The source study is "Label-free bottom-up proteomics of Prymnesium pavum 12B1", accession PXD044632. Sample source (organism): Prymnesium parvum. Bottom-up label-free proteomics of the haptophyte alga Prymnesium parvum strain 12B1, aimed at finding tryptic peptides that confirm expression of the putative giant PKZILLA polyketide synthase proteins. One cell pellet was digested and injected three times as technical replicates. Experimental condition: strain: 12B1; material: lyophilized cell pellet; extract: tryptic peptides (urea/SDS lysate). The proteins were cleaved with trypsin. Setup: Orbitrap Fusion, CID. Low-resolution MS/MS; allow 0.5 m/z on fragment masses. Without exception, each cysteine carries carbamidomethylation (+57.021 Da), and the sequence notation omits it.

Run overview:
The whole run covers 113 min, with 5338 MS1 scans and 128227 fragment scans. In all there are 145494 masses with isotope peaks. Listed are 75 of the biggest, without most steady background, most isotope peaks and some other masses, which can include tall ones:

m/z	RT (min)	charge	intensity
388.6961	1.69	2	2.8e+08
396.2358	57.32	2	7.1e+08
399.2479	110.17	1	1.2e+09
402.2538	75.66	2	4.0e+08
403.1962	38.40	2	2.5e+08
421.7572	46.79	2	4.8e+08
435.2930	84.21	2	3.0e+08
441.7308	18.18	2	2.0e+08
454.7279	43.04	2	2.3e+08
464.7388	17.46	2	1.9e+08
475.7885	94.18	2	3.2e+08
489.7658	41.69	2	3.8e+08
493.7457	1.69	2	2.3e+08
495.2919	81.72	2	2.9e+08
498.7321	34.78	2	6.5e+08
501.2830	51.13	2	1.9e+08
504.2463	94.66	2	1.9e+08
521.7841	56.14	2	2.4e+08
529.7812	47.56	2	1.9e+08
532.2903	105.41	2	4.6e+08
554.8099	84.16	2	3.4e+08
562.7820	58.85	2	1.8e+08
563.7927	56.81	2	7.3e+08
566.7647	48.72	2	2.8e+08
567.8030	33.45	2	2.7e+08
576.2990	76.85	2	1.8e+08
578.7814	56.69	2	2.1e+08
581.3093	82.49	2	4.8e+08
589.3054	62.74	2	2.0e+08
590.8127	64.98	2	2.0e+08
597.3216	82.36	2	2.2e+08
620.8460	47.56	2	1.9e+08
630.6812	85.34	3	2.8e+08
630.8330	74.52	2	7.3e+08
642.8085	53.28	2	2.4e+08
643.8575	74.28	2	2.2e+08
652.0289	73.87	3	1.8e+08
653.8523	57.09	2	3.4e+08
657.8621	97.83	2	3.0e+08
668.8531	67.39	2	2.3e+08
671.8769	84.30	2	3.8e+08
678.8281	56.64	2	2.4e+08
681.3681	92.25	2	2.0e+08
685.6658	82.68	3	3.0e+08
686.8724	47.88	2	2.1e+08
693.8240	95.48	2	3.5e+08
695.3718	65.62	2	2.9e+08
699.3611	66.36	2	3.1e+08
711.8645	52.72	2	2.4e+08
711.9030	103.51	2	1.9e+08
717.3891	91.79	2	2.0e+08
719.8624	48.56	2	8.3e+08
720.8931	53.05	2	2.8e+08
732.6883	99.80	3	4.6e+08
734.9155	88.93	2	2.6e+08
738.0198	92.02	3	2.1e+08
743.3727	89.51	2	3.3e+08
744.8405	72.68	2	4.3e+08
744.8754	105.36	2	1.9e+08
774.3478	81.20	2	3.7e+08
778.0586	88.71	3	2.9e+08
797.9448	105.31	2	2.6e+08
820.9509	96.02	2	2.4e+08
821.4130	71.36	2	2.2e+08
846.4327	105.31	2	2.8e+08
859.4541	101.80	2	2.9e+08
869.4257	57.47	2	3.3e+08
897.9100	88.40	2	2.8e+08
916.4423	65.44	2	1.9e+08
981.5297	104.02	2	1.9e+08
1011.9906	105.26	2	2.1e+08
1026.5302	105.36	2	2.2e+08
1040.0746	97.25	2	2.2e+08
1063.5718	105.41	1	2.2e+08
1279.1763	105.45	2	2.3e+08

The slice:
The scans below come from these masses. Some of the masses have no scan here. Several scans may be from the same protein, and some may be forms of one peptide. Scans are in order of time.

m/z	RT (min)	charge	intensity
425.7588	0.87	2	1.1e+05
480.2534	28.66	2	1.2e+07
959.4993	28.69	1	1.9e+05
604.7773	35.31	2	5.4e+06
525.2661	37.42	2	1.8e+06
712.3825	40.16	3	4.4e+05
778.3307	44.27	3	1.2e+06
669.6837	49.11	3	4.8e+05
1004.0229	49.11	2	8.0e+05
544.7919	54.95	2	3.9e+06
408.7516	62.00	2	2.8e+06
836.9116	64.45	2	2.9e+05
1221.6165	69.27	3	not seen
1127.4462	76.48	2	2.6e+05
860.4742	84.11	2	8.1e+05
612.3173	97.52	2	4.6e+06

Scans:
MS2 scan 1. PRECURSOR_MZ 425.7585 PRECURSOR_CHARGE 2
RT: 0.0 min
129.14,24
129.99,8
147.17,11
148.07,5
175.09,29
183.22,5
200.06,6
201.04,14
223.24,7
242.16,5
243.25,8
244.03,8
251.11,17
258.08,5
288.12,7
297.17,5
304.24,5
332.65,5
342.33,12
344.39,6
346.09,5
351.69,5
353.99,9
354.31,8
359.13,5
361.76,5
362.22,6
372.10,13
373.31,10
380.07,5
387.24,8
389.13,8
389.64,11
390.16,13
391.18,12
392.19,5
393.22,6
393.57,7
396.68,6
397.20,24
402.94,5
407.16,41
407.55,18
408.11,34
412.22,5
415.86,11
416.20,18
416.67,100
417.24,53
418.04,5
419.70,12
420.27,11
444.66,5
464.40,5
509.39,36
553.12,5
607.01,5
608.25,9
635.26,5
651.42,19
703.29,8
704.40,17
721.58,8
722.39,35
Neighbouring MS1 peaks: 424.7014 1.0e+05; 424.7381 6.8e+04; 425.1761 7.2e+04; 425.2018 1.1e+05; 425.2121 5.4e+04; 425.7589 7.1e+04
Assigned peaks: parent-H2O 2+ at 416.67, y5 at 509.39, y8 at 722.39, y1-H2O at 129.14, y7 at 651.42, b8 at 704.40, b4 at 342.33, y1 at 147.17, a3 at 243.25, y4 at 412.22, b2-NH3 at 183.22, y8 2+ at 361.76
First choice: KAAAPPPAK (prob. 99%)
From: Adenylyl cyclase-associated protein (AB1Y20_016972, A0AB34ICX8)

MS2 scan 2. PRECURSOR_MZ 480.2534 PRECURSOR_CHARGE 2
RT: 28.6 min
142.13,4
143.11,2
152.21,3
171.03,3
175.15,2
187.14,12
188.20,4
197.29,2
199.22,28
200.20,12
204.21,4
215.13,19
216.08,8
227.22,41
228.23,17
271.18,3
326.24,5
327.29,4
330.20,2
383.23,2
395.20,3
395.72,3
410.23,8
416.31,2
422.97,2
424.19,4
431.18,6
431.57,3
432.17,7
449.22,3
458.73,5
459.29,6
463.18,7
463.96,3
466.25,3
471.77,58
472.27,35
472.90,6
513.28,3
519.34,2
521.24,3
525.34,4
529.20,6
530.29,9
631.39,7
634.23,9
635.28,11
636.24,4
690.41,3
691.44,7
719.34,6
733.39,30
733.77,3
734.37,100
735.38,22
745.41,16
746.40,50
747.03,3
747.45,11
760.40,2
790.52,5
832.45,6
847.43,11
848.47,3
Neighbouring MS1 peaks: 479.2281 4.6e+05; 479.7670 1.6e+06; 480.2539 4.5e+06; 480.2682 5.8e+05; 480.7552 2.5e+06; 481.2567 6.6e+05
Assigned peaks: b2 at 215.13, y7 at 745.41, a2 or y2-NH3 at 187.14, y4 at 432.17, b4 at 431.18, y5 at 529.20, y2 at 204.21, b3 at 330.20
First choice: LTDTPEVGK (prob. 98%)
From: Adenylyl cyclase-associated protein (AB1Y20_016972, A0AB34ICX8)

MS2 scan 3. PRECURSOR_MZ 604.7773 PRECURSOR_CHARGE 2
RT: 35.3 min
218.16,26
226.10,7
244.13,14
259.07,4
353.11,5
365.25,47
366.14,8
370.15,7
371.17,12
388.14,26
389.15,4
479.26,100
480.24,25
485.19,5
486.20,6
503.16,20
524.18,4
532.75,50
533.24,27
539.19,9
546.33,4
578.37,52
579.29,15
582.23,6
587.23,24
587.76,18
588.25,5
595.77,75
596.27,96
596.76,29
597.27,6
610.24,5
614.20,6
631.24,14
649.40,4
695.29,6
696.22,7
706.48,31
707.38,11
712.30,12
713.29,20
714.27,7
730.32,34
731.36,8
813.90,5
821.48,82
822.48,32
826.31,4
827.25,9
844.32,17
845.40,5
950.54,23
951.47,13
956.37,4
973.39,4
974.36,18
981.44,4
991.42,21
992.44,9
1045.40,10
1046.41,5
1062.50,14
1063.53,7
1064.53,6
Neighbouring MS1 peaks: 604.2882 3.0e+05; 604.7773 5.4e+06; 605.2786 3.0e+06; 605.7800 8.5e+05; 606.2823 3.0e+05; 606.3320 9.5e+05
Assigned peaks: y4 at 479.26, parent-H2O 2+ at 596.27, y7 at 821.48, y5 at 578.37, y9 2+ at 532.75, y3 at 365.25, b7 at 730.32, y7 isotope at 822.48, y6 at 706.48, y2 at 218.16, b4 at 388.14, y4 isotope at 480.24, y8 at 950.54, b9 at 991.42, b5 at 503.16, b7-NH3 at 713.29, b9-NH3 at 974.36, b8 at 844.32, y5 isotope at 579.29, b6 at 631.24, b10 at 1062.50, y8 isotope at 951.47, b4-NH3 at 371.17, b7-H2O at 712.30, y6 isotope at 707.38, b10-NH3 at 1045.40, b8-NH3 at 827.25, b9 isotope at 992.44, y3 isotope at 366.14, b7 isotope at 731.36, b10 isotope at 1063.53, b7-NH3 isotope at 714.27, b4-H2O at 370.15, b6-NH3 at 614.20, b5-NH3 at 486.20, b8 isotope at 845.40, b5-H2O at 485.19, b4 isotope at 389.15, b3 at 259.07, b8-H2O at 826.31, b9-H2O at 973.39
First choice: GSNEDQVNFAK (prob. 99%)
From: Adenylyl cyclase-associated protein (AB1Y20_016972, A0AB34ICX8)

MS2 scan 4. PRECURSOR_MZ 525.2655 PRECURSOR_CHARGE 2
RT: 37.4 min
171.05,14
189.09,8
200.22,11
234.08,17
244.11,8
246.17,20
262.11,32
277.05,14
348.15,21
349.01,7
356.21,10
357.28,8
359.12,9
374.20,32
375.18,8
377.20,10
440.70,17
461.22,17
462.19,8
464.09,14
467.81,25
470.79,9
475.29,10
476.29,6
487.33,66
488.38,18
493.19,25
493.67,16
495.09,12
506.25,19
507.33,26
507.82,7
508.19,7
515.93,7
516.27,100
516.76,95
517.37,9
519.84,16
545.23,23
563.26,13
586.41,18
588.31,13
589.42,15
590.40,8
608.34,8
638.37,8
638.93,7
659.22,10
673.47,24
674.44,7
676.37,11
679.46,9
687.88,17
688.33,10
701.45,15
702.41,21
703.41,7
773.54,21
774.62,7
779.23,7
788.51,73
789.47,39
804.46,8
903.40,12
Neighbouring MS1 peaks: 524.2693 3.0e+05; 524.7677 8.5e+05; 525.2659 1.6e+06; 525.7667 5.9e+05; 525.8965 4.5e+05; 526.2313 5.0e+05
Assigned peaks: parent-H2O 2+ at 516.27, y7 at 788.51, y4 at 487.33, y7 isotope at 789.47, b2 at 262.11, y3 at 374.20, y6 at 673.47, b5-H2O at 545.23, y2 at 246.17, y4 isotope at 488.38, y5 at 586.41, a2 at 234.08, b4 at 464.09, b5 at 563.26, b8 at 903.40, b6 at 676.37, y3-H2O at 356.21, b3 at 377.20, b3-H2O at 359.12, y3 isotope at 375.18, b2-H2O at 244.11, b7 at 804.46, y6 isotope at 674.44
First choice: CTDSVIQVK (prob. 99%)
From: Adenylyl cyclase-associated protein (AB1Y20_016972, A0AB34ICX8)

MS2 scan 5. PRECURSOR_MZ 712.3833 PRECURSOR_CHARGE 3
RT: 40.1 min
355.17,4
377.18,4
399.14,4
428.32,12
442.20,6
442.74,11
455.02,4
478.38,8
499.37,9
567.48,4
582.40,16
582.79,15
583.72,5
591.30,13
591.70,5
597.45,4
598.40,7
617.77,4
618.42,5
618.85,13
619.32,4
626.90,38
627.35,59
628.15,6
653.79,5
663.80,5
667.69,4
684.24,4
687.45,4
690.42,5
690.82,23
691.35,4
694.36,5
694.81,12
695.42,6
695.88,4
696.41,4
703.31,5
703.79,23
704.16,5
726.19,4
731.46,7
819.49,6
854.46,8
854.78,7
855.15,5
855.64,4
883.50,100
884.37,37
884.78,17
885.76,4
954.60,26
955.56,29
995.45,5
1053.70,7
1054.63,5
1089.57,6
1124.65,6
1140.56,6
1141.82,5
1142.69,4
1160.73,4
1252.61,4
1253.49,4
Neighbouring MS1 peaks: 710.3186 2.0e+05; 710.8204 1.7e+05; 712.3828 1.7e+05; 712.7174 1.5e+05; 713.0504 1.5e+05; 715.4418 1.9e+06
Assigned peaks: y9 at 883.50, b13 2+ at 626.90, y9 isotope at 884.37, y10 at 954.60, b12-H2O 2+ at 582.40, b12 2+ at 591.30, y4 at 428.32, y9 2+ at 442.74, y5 at 499.37, y6 at 598.40, y11 at 1053.70, b7 at 695.42, y11 isotope at 1054.63, b6 at 567.48
First choice: KAQAPAQQTASVAPTSVAPSPK (prob. 99%)
From: Bestrophin homolog (AB1Y20_003327, A0AB34JB94)

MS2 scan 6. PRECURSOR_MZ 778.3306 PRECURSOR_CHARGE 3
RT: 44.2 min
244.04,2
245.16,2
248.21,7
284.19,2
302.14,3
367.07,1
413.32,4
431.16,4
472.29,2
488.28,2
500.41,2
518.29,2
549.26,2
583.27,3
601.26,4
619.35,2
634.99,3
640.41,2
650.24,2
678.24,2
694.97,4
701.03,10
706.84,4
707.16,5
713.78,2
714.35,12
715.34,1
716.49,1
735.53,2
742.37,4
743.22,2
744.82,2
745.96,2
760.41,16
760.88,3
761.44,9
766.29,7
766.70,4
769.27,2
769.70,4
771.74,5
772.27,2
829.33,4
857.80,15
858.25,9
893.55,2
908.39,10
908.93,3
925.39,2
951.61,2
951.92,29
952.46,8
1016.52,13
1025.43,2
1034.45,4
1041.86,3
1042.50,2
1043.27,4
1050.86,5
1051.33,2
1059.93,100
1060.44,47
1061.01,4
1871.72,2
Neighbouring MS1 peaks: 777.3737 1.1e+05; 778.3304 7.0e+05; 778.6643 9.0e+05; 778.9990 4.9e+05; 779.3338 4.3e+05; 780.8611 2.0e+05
Assigned peaks: y20 2+ at 1059.93, y18 2+ at 951.92, y16 2+ at 857.80, y19 2+ at 1016.52, y20-H2O 3+ at 701.03, y17 2+ at 908.39, y2 at 248.21, y20-H2O 2+ at 1050.86, y14 2+ at 771.74, y20 3+ at 707.16, b20-H2O 2+ at 1034.45, b4 at 431.16, b4-H2O at 413.32, b6-H2O at 601.26, y15 2+ at 829.33, y18 3+ at 634.99, b3 at 302.14, y21 3+ at 744.82, b5 at 518.29
First choice: TLSESTGDGSSSTDDSKEWDTK (prob. 99%)
From: Bestrophin homolog (AB1Y20_003327, A0AB34JB94)

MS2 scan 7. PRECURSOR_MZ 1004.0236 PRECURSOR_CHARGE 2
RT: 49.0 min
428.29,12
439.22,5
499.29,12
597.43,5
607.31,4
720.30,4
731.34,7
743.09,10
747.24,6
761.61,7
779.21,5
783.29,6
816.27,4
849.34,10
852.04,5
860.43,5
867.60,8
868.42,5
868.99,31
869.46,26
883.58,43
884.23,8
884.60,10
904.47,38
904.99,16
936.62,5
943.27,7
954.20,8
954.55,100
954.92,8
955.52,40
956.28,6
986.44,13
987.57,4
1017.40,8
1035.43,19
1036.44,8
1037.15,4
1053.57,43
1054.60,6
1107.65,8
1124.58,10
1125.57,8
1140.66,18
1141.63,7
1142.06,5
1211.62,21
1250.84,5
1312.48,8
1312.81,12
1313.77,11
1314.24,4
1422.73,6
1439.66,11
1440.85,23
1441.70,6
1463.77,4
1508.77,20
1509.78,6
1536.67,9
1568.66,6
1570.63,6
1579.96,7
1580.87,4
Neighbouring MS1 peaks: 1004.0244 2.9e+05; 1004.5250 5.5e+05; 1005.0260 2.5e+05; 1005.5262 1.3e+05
Compared with scan 5, the neutral mass is about 128.10 Da lighter. Recurring here: scan 5's y4, y5, y9 and y10. Shifted by that mass: scan 5's b6 to 439.22 (b5 here).
Assigned peaks: y10 at 954.55, y11 or b11 at 1053.57, y9 at 883.58, y19 2+ at 904.47, y18 2+ at 868.99, y15 at 1440.85, y13 at 1211.62, b16 at 1508.77, b11-H2O or y11-H2O at 1035.43, y12 at 1140.66, y14 at 1312.81, y4 at 428.29, y5 at 499.29, y14 isotope at 1313.77, b9-H2O at 849.34, b12 at 1124.58, b9 at 867.60, b12-NH3 at 1107.65, b12 isotope at 1125.57, y12 isotope at 1141.63, b17 at 1579.96, y15 isotope at 1441.70, b16 isotope at 1509.78, y15-H2O at 1422.73, b5 at 439.22, b9 isotope at 868.42, b8-NH3 at 779.21, b17 isotope at 1580.87
First choice: AQAPAQQTASVAPTSVAPSPK (prob. 99%)
From: Bestrophin homolog (AB1Y20_003327, A0AB34JB94)

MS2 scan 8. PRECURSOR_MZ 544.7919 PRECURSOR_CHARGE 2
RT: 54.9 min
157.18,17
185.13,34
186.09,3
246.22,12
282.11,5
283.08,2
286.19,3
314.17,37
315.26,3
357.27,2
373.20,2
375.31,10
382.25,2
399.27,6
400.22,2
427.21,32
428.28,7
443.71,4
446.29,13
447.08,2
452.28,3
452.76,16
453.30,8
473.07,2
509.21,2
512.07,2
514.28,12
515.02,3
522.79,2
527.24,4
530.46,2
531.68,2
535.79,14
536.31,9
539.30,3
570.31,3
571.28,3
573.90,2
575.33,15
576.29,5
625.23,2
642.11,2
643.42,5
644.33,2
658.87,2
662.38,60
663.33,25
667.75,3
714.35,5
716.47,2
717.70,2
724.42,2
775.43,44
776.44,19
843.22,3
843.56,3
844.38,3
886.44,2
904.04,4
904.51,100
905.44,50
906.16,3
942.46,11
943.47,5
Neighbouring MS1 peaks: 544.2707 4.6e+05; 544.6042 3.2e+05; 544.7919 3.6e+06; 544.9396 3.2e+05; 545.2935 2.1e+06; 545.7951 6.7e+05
Assigned peaks: y8 at 904.51, y6 at 662.38, y8 isotope at 905.44, y7 at 775.43, b3 at 314.17, b2 at 185.13, b4 at 427.21, y6 isotope at 663.33, y7 isotope at 776.44, a2 at 157.18, y8 2+ at 452.76, y5 at 575.33, parent-H2O 2+ at 535.79, y4 at 446.29, b5 at 514.28, y2 at 246.22, b9 at 942.46, y3 at 375.31, a4 at 399.27, b7 at 714.35, b6 at 643.42, y5 isotope at 576.29, b9 isotope at 943.47, b8 at 843.56, a3 at 286.19, y8-H2O at 886.44
First choice: AIEISEAEVK (prob. 99%)
From: Adenylyl cyclase-associated protein (AB1Y20_016972, A0AB34ICX8)

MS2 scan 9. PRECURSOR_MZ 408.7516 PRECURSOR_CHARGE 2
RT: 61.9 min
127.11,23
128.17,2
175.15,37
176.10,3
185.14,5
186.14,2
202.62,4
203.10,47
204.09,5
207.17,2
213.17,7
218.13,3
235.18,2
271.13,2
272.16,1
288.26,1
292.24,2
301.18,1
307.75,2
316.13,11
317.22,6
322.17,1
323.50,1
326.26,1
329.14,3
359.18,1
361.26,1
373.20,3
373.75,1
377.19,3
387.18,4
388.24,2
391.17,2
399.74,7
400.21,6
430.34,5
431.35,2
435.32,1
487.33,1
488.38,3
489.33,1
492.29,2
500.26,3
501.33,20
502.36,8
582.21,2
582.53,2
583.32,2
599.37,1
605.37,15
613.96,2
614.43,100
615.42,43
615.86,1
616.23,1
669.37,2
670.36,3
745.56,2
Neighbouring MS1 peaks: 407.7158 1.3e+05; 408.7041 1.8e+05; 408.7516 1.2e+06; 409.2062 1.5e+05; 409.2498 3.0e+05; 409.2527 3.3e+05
Assigned peaks: y6 at 614.43, b2 at 203.10, y6 isotope at 615.42, a2 at 175.15, y5 at 501.33, b3 at 316.13, y5 isotope at 502.36, parent-H2O 2+ at 399.74, y3 at 317.22, b2-H2O at 185.14, y4 at 430.34, b4 at 387.18, y7 2+ at 373.20, b5 at 500.26, y2 at 218.13, b7 at 670.36, y4 isotope at 431.35
First choice: AMLALVAK (prob. 99%)
From: Adenylyl cyclase-associated protein (AB1Y20_016972, A0AB34ICX8)

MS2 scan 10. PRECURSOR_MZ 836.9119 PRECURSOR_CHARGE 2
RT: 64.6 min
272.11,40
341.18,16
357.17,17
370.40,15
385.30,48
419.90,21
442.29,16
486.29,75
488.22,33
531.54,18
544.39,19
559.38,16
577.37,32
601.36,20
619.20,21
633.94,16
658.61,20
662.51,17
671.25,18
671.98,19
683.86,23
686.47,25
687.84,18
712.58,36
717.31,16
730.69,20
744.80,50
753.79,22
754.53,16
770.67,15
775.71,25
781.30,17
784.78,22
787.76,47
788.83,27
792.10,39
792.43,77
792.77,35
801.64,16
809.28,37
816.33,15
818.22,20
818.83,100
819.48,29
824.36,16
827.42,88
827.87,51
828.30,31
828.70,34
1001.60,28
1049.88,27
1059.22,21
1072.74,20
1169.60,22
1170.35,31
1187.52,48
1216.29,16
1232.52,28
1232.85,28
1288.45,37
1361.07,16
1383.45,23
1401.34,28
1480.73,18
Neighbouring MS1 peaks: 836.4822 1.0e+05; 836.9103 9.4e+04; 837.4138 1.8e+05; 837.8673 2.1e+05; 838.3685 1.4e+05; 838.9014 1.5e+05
Assigned peaks: parent-H2O 2+ at 827.42, y4 at 486.29, y14 2+ at 744.80, y3 at 385.30, b12 at 1187.52, y2 at 272.11, b13 at 1288.45, y9 at 1001.60, y11 at 1232.52, b12-H2O at 1169.60, b6 at 601.36, y10 at 1072.74, b15-H2O at 1480.73, b4 at 370.40, y7 at 816.33
First choice: LAQGACAGQCGITLPR (prob. 99%)
From: Uncharacterized protein (AB1Y20_005883, A0AB34J124)

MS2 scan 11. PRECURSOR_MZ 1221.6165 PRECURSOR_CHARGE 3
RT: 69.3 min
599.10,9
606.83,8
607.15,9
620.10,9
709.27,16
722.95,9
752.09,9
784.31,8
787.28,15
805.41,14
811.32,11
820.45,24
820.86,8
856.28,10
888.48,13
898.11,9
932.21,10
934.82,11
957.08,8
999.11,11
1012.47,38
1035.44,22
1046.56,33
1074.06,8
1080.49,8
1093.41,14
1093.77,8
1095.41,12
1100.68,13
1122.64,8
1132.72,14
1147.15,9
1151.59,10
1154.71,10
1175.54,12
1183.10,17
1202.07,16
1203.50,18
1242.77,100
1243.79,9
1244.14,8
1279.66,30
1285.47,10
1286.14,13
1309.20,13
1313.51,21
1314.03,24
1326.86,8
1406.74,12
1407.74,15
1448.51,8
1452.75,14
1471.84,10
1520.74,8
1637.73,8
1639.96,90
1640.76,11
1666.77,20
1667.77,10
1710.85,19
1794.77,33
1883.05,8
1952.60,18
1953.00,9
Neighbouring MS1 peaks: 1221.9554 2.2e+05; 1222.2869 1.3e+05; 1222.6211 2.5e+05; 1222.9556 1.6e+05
Assigned peaks: y19 at 1639.96, b21 2+ at 1012.47, y12 at 1046.56, b18 at 1794.77, b12 at 1279.66, b8-NH3 or y19 2+ at 820.45, y15 at 1313.51, b16 at 1666.77, y20 at 1710.85, b7 at 709.27, b26-H2O 2+ at 1202.07, y9 at 787.28, b13 at 1407.74, b10 at 1093.41, y30 2+ at 1286.14, y10 at 888.48, b28 2+ at 1309.20, b25 2+ at 1175.54, y24 2+ at 999.11, y22 2+ at 934.82, y17 at 1471.84, y20 2+ at 856.28, b16 isotope at 1667.77, b20 at 1953.00
First choice: ITPPQTAQQQSVQSTAGASAAPASAAPVSATPVSGAAASK (prob. 90%)
From: Bestrophin homolog (AB1Y20_003327, A0AB34JB94)

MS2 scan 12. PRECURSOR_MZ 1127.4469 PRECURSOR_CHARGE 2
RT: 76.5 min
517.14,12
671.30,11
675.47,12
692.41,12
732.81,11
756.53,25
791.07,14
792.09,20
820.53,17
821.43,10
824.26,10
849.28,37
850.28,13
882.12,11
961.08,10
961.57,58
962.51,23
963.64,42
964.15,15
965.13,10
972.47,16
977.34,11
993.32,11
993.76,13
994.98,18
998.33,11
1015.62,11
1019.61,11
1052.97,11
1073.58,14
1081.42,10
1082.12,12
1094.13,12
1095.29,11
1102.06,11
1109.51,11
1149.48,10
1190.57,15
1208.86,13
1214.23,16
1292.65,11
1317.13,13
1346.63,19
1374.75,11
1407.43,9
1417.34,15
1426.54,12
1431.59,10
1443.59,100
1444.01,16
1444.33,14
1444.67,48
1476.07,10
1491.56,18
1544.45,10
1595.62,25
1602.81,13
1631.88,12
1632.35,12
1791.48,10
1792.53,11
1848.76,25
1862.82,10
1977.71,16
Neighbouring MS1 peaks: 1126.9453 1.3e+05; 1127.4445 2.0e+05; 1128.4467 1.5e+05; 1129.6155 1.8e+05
Assigned peaks: y13 at 1443.59, y8 at 849.28, y17 at 1848.76, y12 at 1346.63, b13 at 1491.56, b18 at 1977.71, y8 isotope at 850.28, y13-NH3 at 1426.54, b9-NH3 at 977.34, y18 2+ at 998.33, b10 at 1081.42, b17 at 1862.82
First choice: EQFGCSTPSSCYSAGGWDTR isolated at M+1 (prob. 99%)
From: Uncharacterized protein (AB1Y20_005883, A0AB34J124)

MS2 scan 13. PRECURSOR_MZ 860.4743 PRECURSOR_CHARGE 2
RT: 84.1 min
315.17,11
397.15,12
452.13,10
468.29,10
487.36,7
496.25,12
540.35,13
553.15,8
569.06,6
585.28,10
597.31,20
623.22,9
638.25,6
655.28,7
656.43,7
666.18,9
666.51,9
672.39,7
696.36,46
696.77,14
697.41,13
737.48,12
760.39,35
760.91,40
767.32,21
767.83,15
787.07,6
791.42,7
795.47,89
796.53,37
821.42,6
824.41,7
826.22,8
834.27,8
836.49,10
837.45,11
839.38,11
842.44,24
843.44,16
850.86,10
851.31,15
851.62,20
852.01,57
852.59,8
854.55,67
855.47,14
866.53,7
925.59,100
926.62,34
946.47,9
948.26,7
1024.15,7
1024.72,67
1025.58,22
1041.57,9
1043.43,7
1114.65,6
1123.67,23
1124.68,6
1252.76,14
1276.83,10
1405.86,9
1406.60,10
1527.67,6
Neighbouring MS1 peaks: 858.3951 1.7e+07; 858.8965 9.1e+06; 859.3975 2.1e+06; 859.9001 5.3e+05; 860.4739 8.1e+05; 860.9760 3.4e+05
Assigned peaks: y9 at 925.59, b8 at 795.47, y8 at 854.55, y10 at 1024.72, b7 at 696.36, y15 2+ at 760.91, b8 isotope at 796.53, y9 isotope at 926.62, y11 at 1123.67, y10 isotope at 1025.58, parent-H2O 2+ at 851.62, b6 at 597.31, y12 at 1252.76, y8 isotope at 855.47, b4 at 397.15, y3 at 315.17, y8-NH3 at 837.45, b13 at 1276.83, y8-H2O at 836.49, b5 at 468.29, b14 or y14-NH3 at 1405.86, b9 at 866.53, y6 at 656.43, y11 isotope at 1124.68
First choice: AEPVAEVVAPTLVEPAK (prob. 99%)
From: Bestrophin homolog (AB1Y20_003327, A0AB34JB94)

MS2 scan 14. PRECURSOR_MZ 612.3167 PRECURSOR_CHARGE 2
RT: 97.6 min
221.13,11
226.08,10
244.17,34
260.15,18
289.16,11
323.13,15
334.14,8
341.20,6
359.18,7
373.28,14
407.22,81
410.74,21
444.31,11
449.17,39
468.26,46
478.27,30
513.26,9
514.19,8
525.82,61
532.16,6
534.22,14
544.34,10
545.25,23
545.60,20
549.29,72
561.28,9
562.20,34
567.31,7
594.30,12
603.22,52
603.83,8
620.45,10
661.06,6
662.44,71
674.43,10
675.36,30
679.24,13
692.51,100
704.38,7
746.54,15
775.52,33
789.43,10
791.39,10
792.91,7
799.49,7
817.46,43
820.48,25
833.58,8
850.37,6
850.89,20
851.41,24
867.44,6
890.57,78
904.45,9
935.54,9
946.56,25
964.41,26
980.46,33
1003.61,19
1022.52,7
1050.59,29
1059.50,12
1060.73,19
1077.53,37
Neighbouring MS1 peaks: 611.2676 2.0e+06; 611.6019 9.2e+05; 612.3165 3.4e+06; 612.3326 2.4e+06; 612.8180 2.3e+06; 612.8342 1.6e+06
Assigned peaks: y6 at 692.51, y9 2+ at 525.82, parent-H2O 2+ at 603.22, y8 2+ at 468.26, b9 at 1077.53, y9 at 1050.59, b8 at 964.41, y7 at 820.48, b7 at 851.41, y5 at 545.25, y7 2+ at 410.74, y2 at 260.15, y3 at 373.28, b5 at 679.24, b9-H2O at 1059.50, b2 at 289.16, y4 at 444.31, y6-H2O at 674.43, y8 at 935.54, b4 at 532.16
First choice: [Acetyl]-MDDKFTALLK (prob. 99%)
From: Adenylyl cyclase-associated protein (AB1Y20_016972, A0AB34ICX8)

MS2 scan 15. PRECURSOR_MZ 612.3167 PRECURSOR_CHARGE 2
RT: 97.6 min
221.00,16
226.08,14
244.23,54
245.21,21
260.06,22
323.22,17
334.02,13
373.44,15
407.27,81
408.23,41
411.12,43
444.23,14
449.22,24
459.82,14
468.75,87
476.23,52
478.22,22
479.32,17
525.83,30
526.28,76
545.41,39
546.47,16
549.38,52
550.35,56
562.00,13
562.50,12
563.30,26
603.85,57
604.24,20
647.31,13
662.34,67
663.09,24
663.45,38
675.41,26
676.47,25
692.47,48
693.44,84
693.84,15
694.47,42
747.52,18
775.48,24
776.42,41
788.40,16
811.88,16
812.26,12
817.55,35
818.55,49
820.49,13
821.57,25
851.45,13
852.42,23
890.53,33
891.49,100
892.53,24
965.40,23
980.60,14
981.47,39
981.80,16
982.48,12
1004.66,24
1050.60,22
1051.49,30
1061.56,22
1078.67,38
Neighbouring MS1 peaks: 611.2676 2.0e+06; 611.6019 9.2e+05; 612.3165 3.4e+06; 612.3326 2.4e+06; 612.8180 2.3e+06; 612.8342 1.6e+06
Same precursor as scan 14 and at about the same time. Shared peaks include that scan's y3, y4, y5, y6, y7, y7 2+, y9 and y9 2+.
Assigned peaks: y6 at 692.47, y7 2+ at 411.12, y5 at 545.41, y9 2+ at 525.83, y6-NH3 at 675.41, y2 at 260.06, y9 at 1050.60, y5 isotope at 546.47, y3 at 373.44, y4 at 444.23, b7 at 851.45, y7 at 820.49
First choice: [Acetyl]-MDDKFTALLK (prob. 99%)
From: Adenylyl cyclase-associated protein (AB1Y20_016972, A0AB34ICX8)

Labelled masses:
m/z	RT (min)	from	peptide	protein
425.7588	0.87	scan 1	KAAAPPPAK	Adenylyl cyclase-associated protein (A0AB34ICX8)
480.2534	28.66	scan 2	LTDTPEVGK	Adenylyl cyclase-associated protein (A0AB34ICX8)
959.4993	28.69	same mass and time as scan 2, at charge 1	LTDTPEVGK	Adenylyl cyclase-associated protein (A0AB34ICX8)
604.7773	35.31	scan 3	GSNEDQVNFAK	Adenylyl cyclase-associated protein (A0AB34ICX8)
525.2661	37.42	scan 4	CTDSVIQVK	Adenylyl cyclase-associated protein (A0AB34ICX8)
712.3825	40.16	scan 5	KAQAPAQQTASVAPTSVAPSPK	Bestrophin homolog (A0AB34JB94)
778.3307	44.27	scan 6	TLSESTGDGSSSTDDSKEWDTK	Bestrophin homolog (A0AB34JB94)
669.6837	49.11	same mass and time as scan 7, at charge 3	AQAPAQQTASVAPTSVAPSPK	Bestrophin homolog (A0AB34JB94)
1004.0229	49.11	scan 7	AQAPAQQTASVAPTSVAPSPK	Bestrophin homolog (A0AB34JB94)
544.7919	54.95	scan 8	AIEISEAEVK	Adenylyl cyclase-associated protein (A0AB34ICX8)
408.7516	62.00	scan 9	AMLALVAK	Adenylyl cyclase-associated protein (A0AB34ICX8)
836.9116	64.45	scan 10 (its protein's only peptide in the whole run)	LAQGACAGQCGITLPR	Uncharacterized protein (A0AB34J124) (rests on one peptide)
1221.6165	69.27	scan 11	ITPPQTAQQQSVQSTAGASAAPASAAPVSATPVSGAAASK	Bestrophin homolog (A0AB34JB94)
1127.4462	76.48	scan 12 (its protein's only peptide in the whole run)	EQFGCSTPSSCYSAGGWDTR isolated at M+1	Uncharacterized protein (A0AB34J124) (rests on one peptide)
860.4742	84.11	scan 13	AEPVAEVVAPTLVEPAK	Bestrophin homolog (A0AB34JB94)
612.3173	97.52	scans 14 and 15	[Acetyl]-MDDKFTALLK	Adenylyl cyclase-associated protein (A0AB34ICX8)

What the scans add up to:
- Scans 1, 2, 3, 4, 8, 9, 14 and 15: 7 peptides of Adenylyl cyclase-associated protein (AB1Y20_016972, A0AB34ICX8). These scans cover residues 1-10, 66-74, 88-95, 175-185, 299-307, 335-344 and 352-360 of its 475 residues.
- Scans 5, 6, 7, 11 and 13: 5 peptides of Bestrophin homolog (AB1Y20_003327, A0AB34JB94). These scans cover residues 402-441, 506-527, 593-609 and 647-668 of its 692 residues.
- Scans 10 and 12: 2 peptides of Uncharacterized protein (AB1Y20_005883, A0AB34J124). These scans cover residues 109-144 of its 400 residues.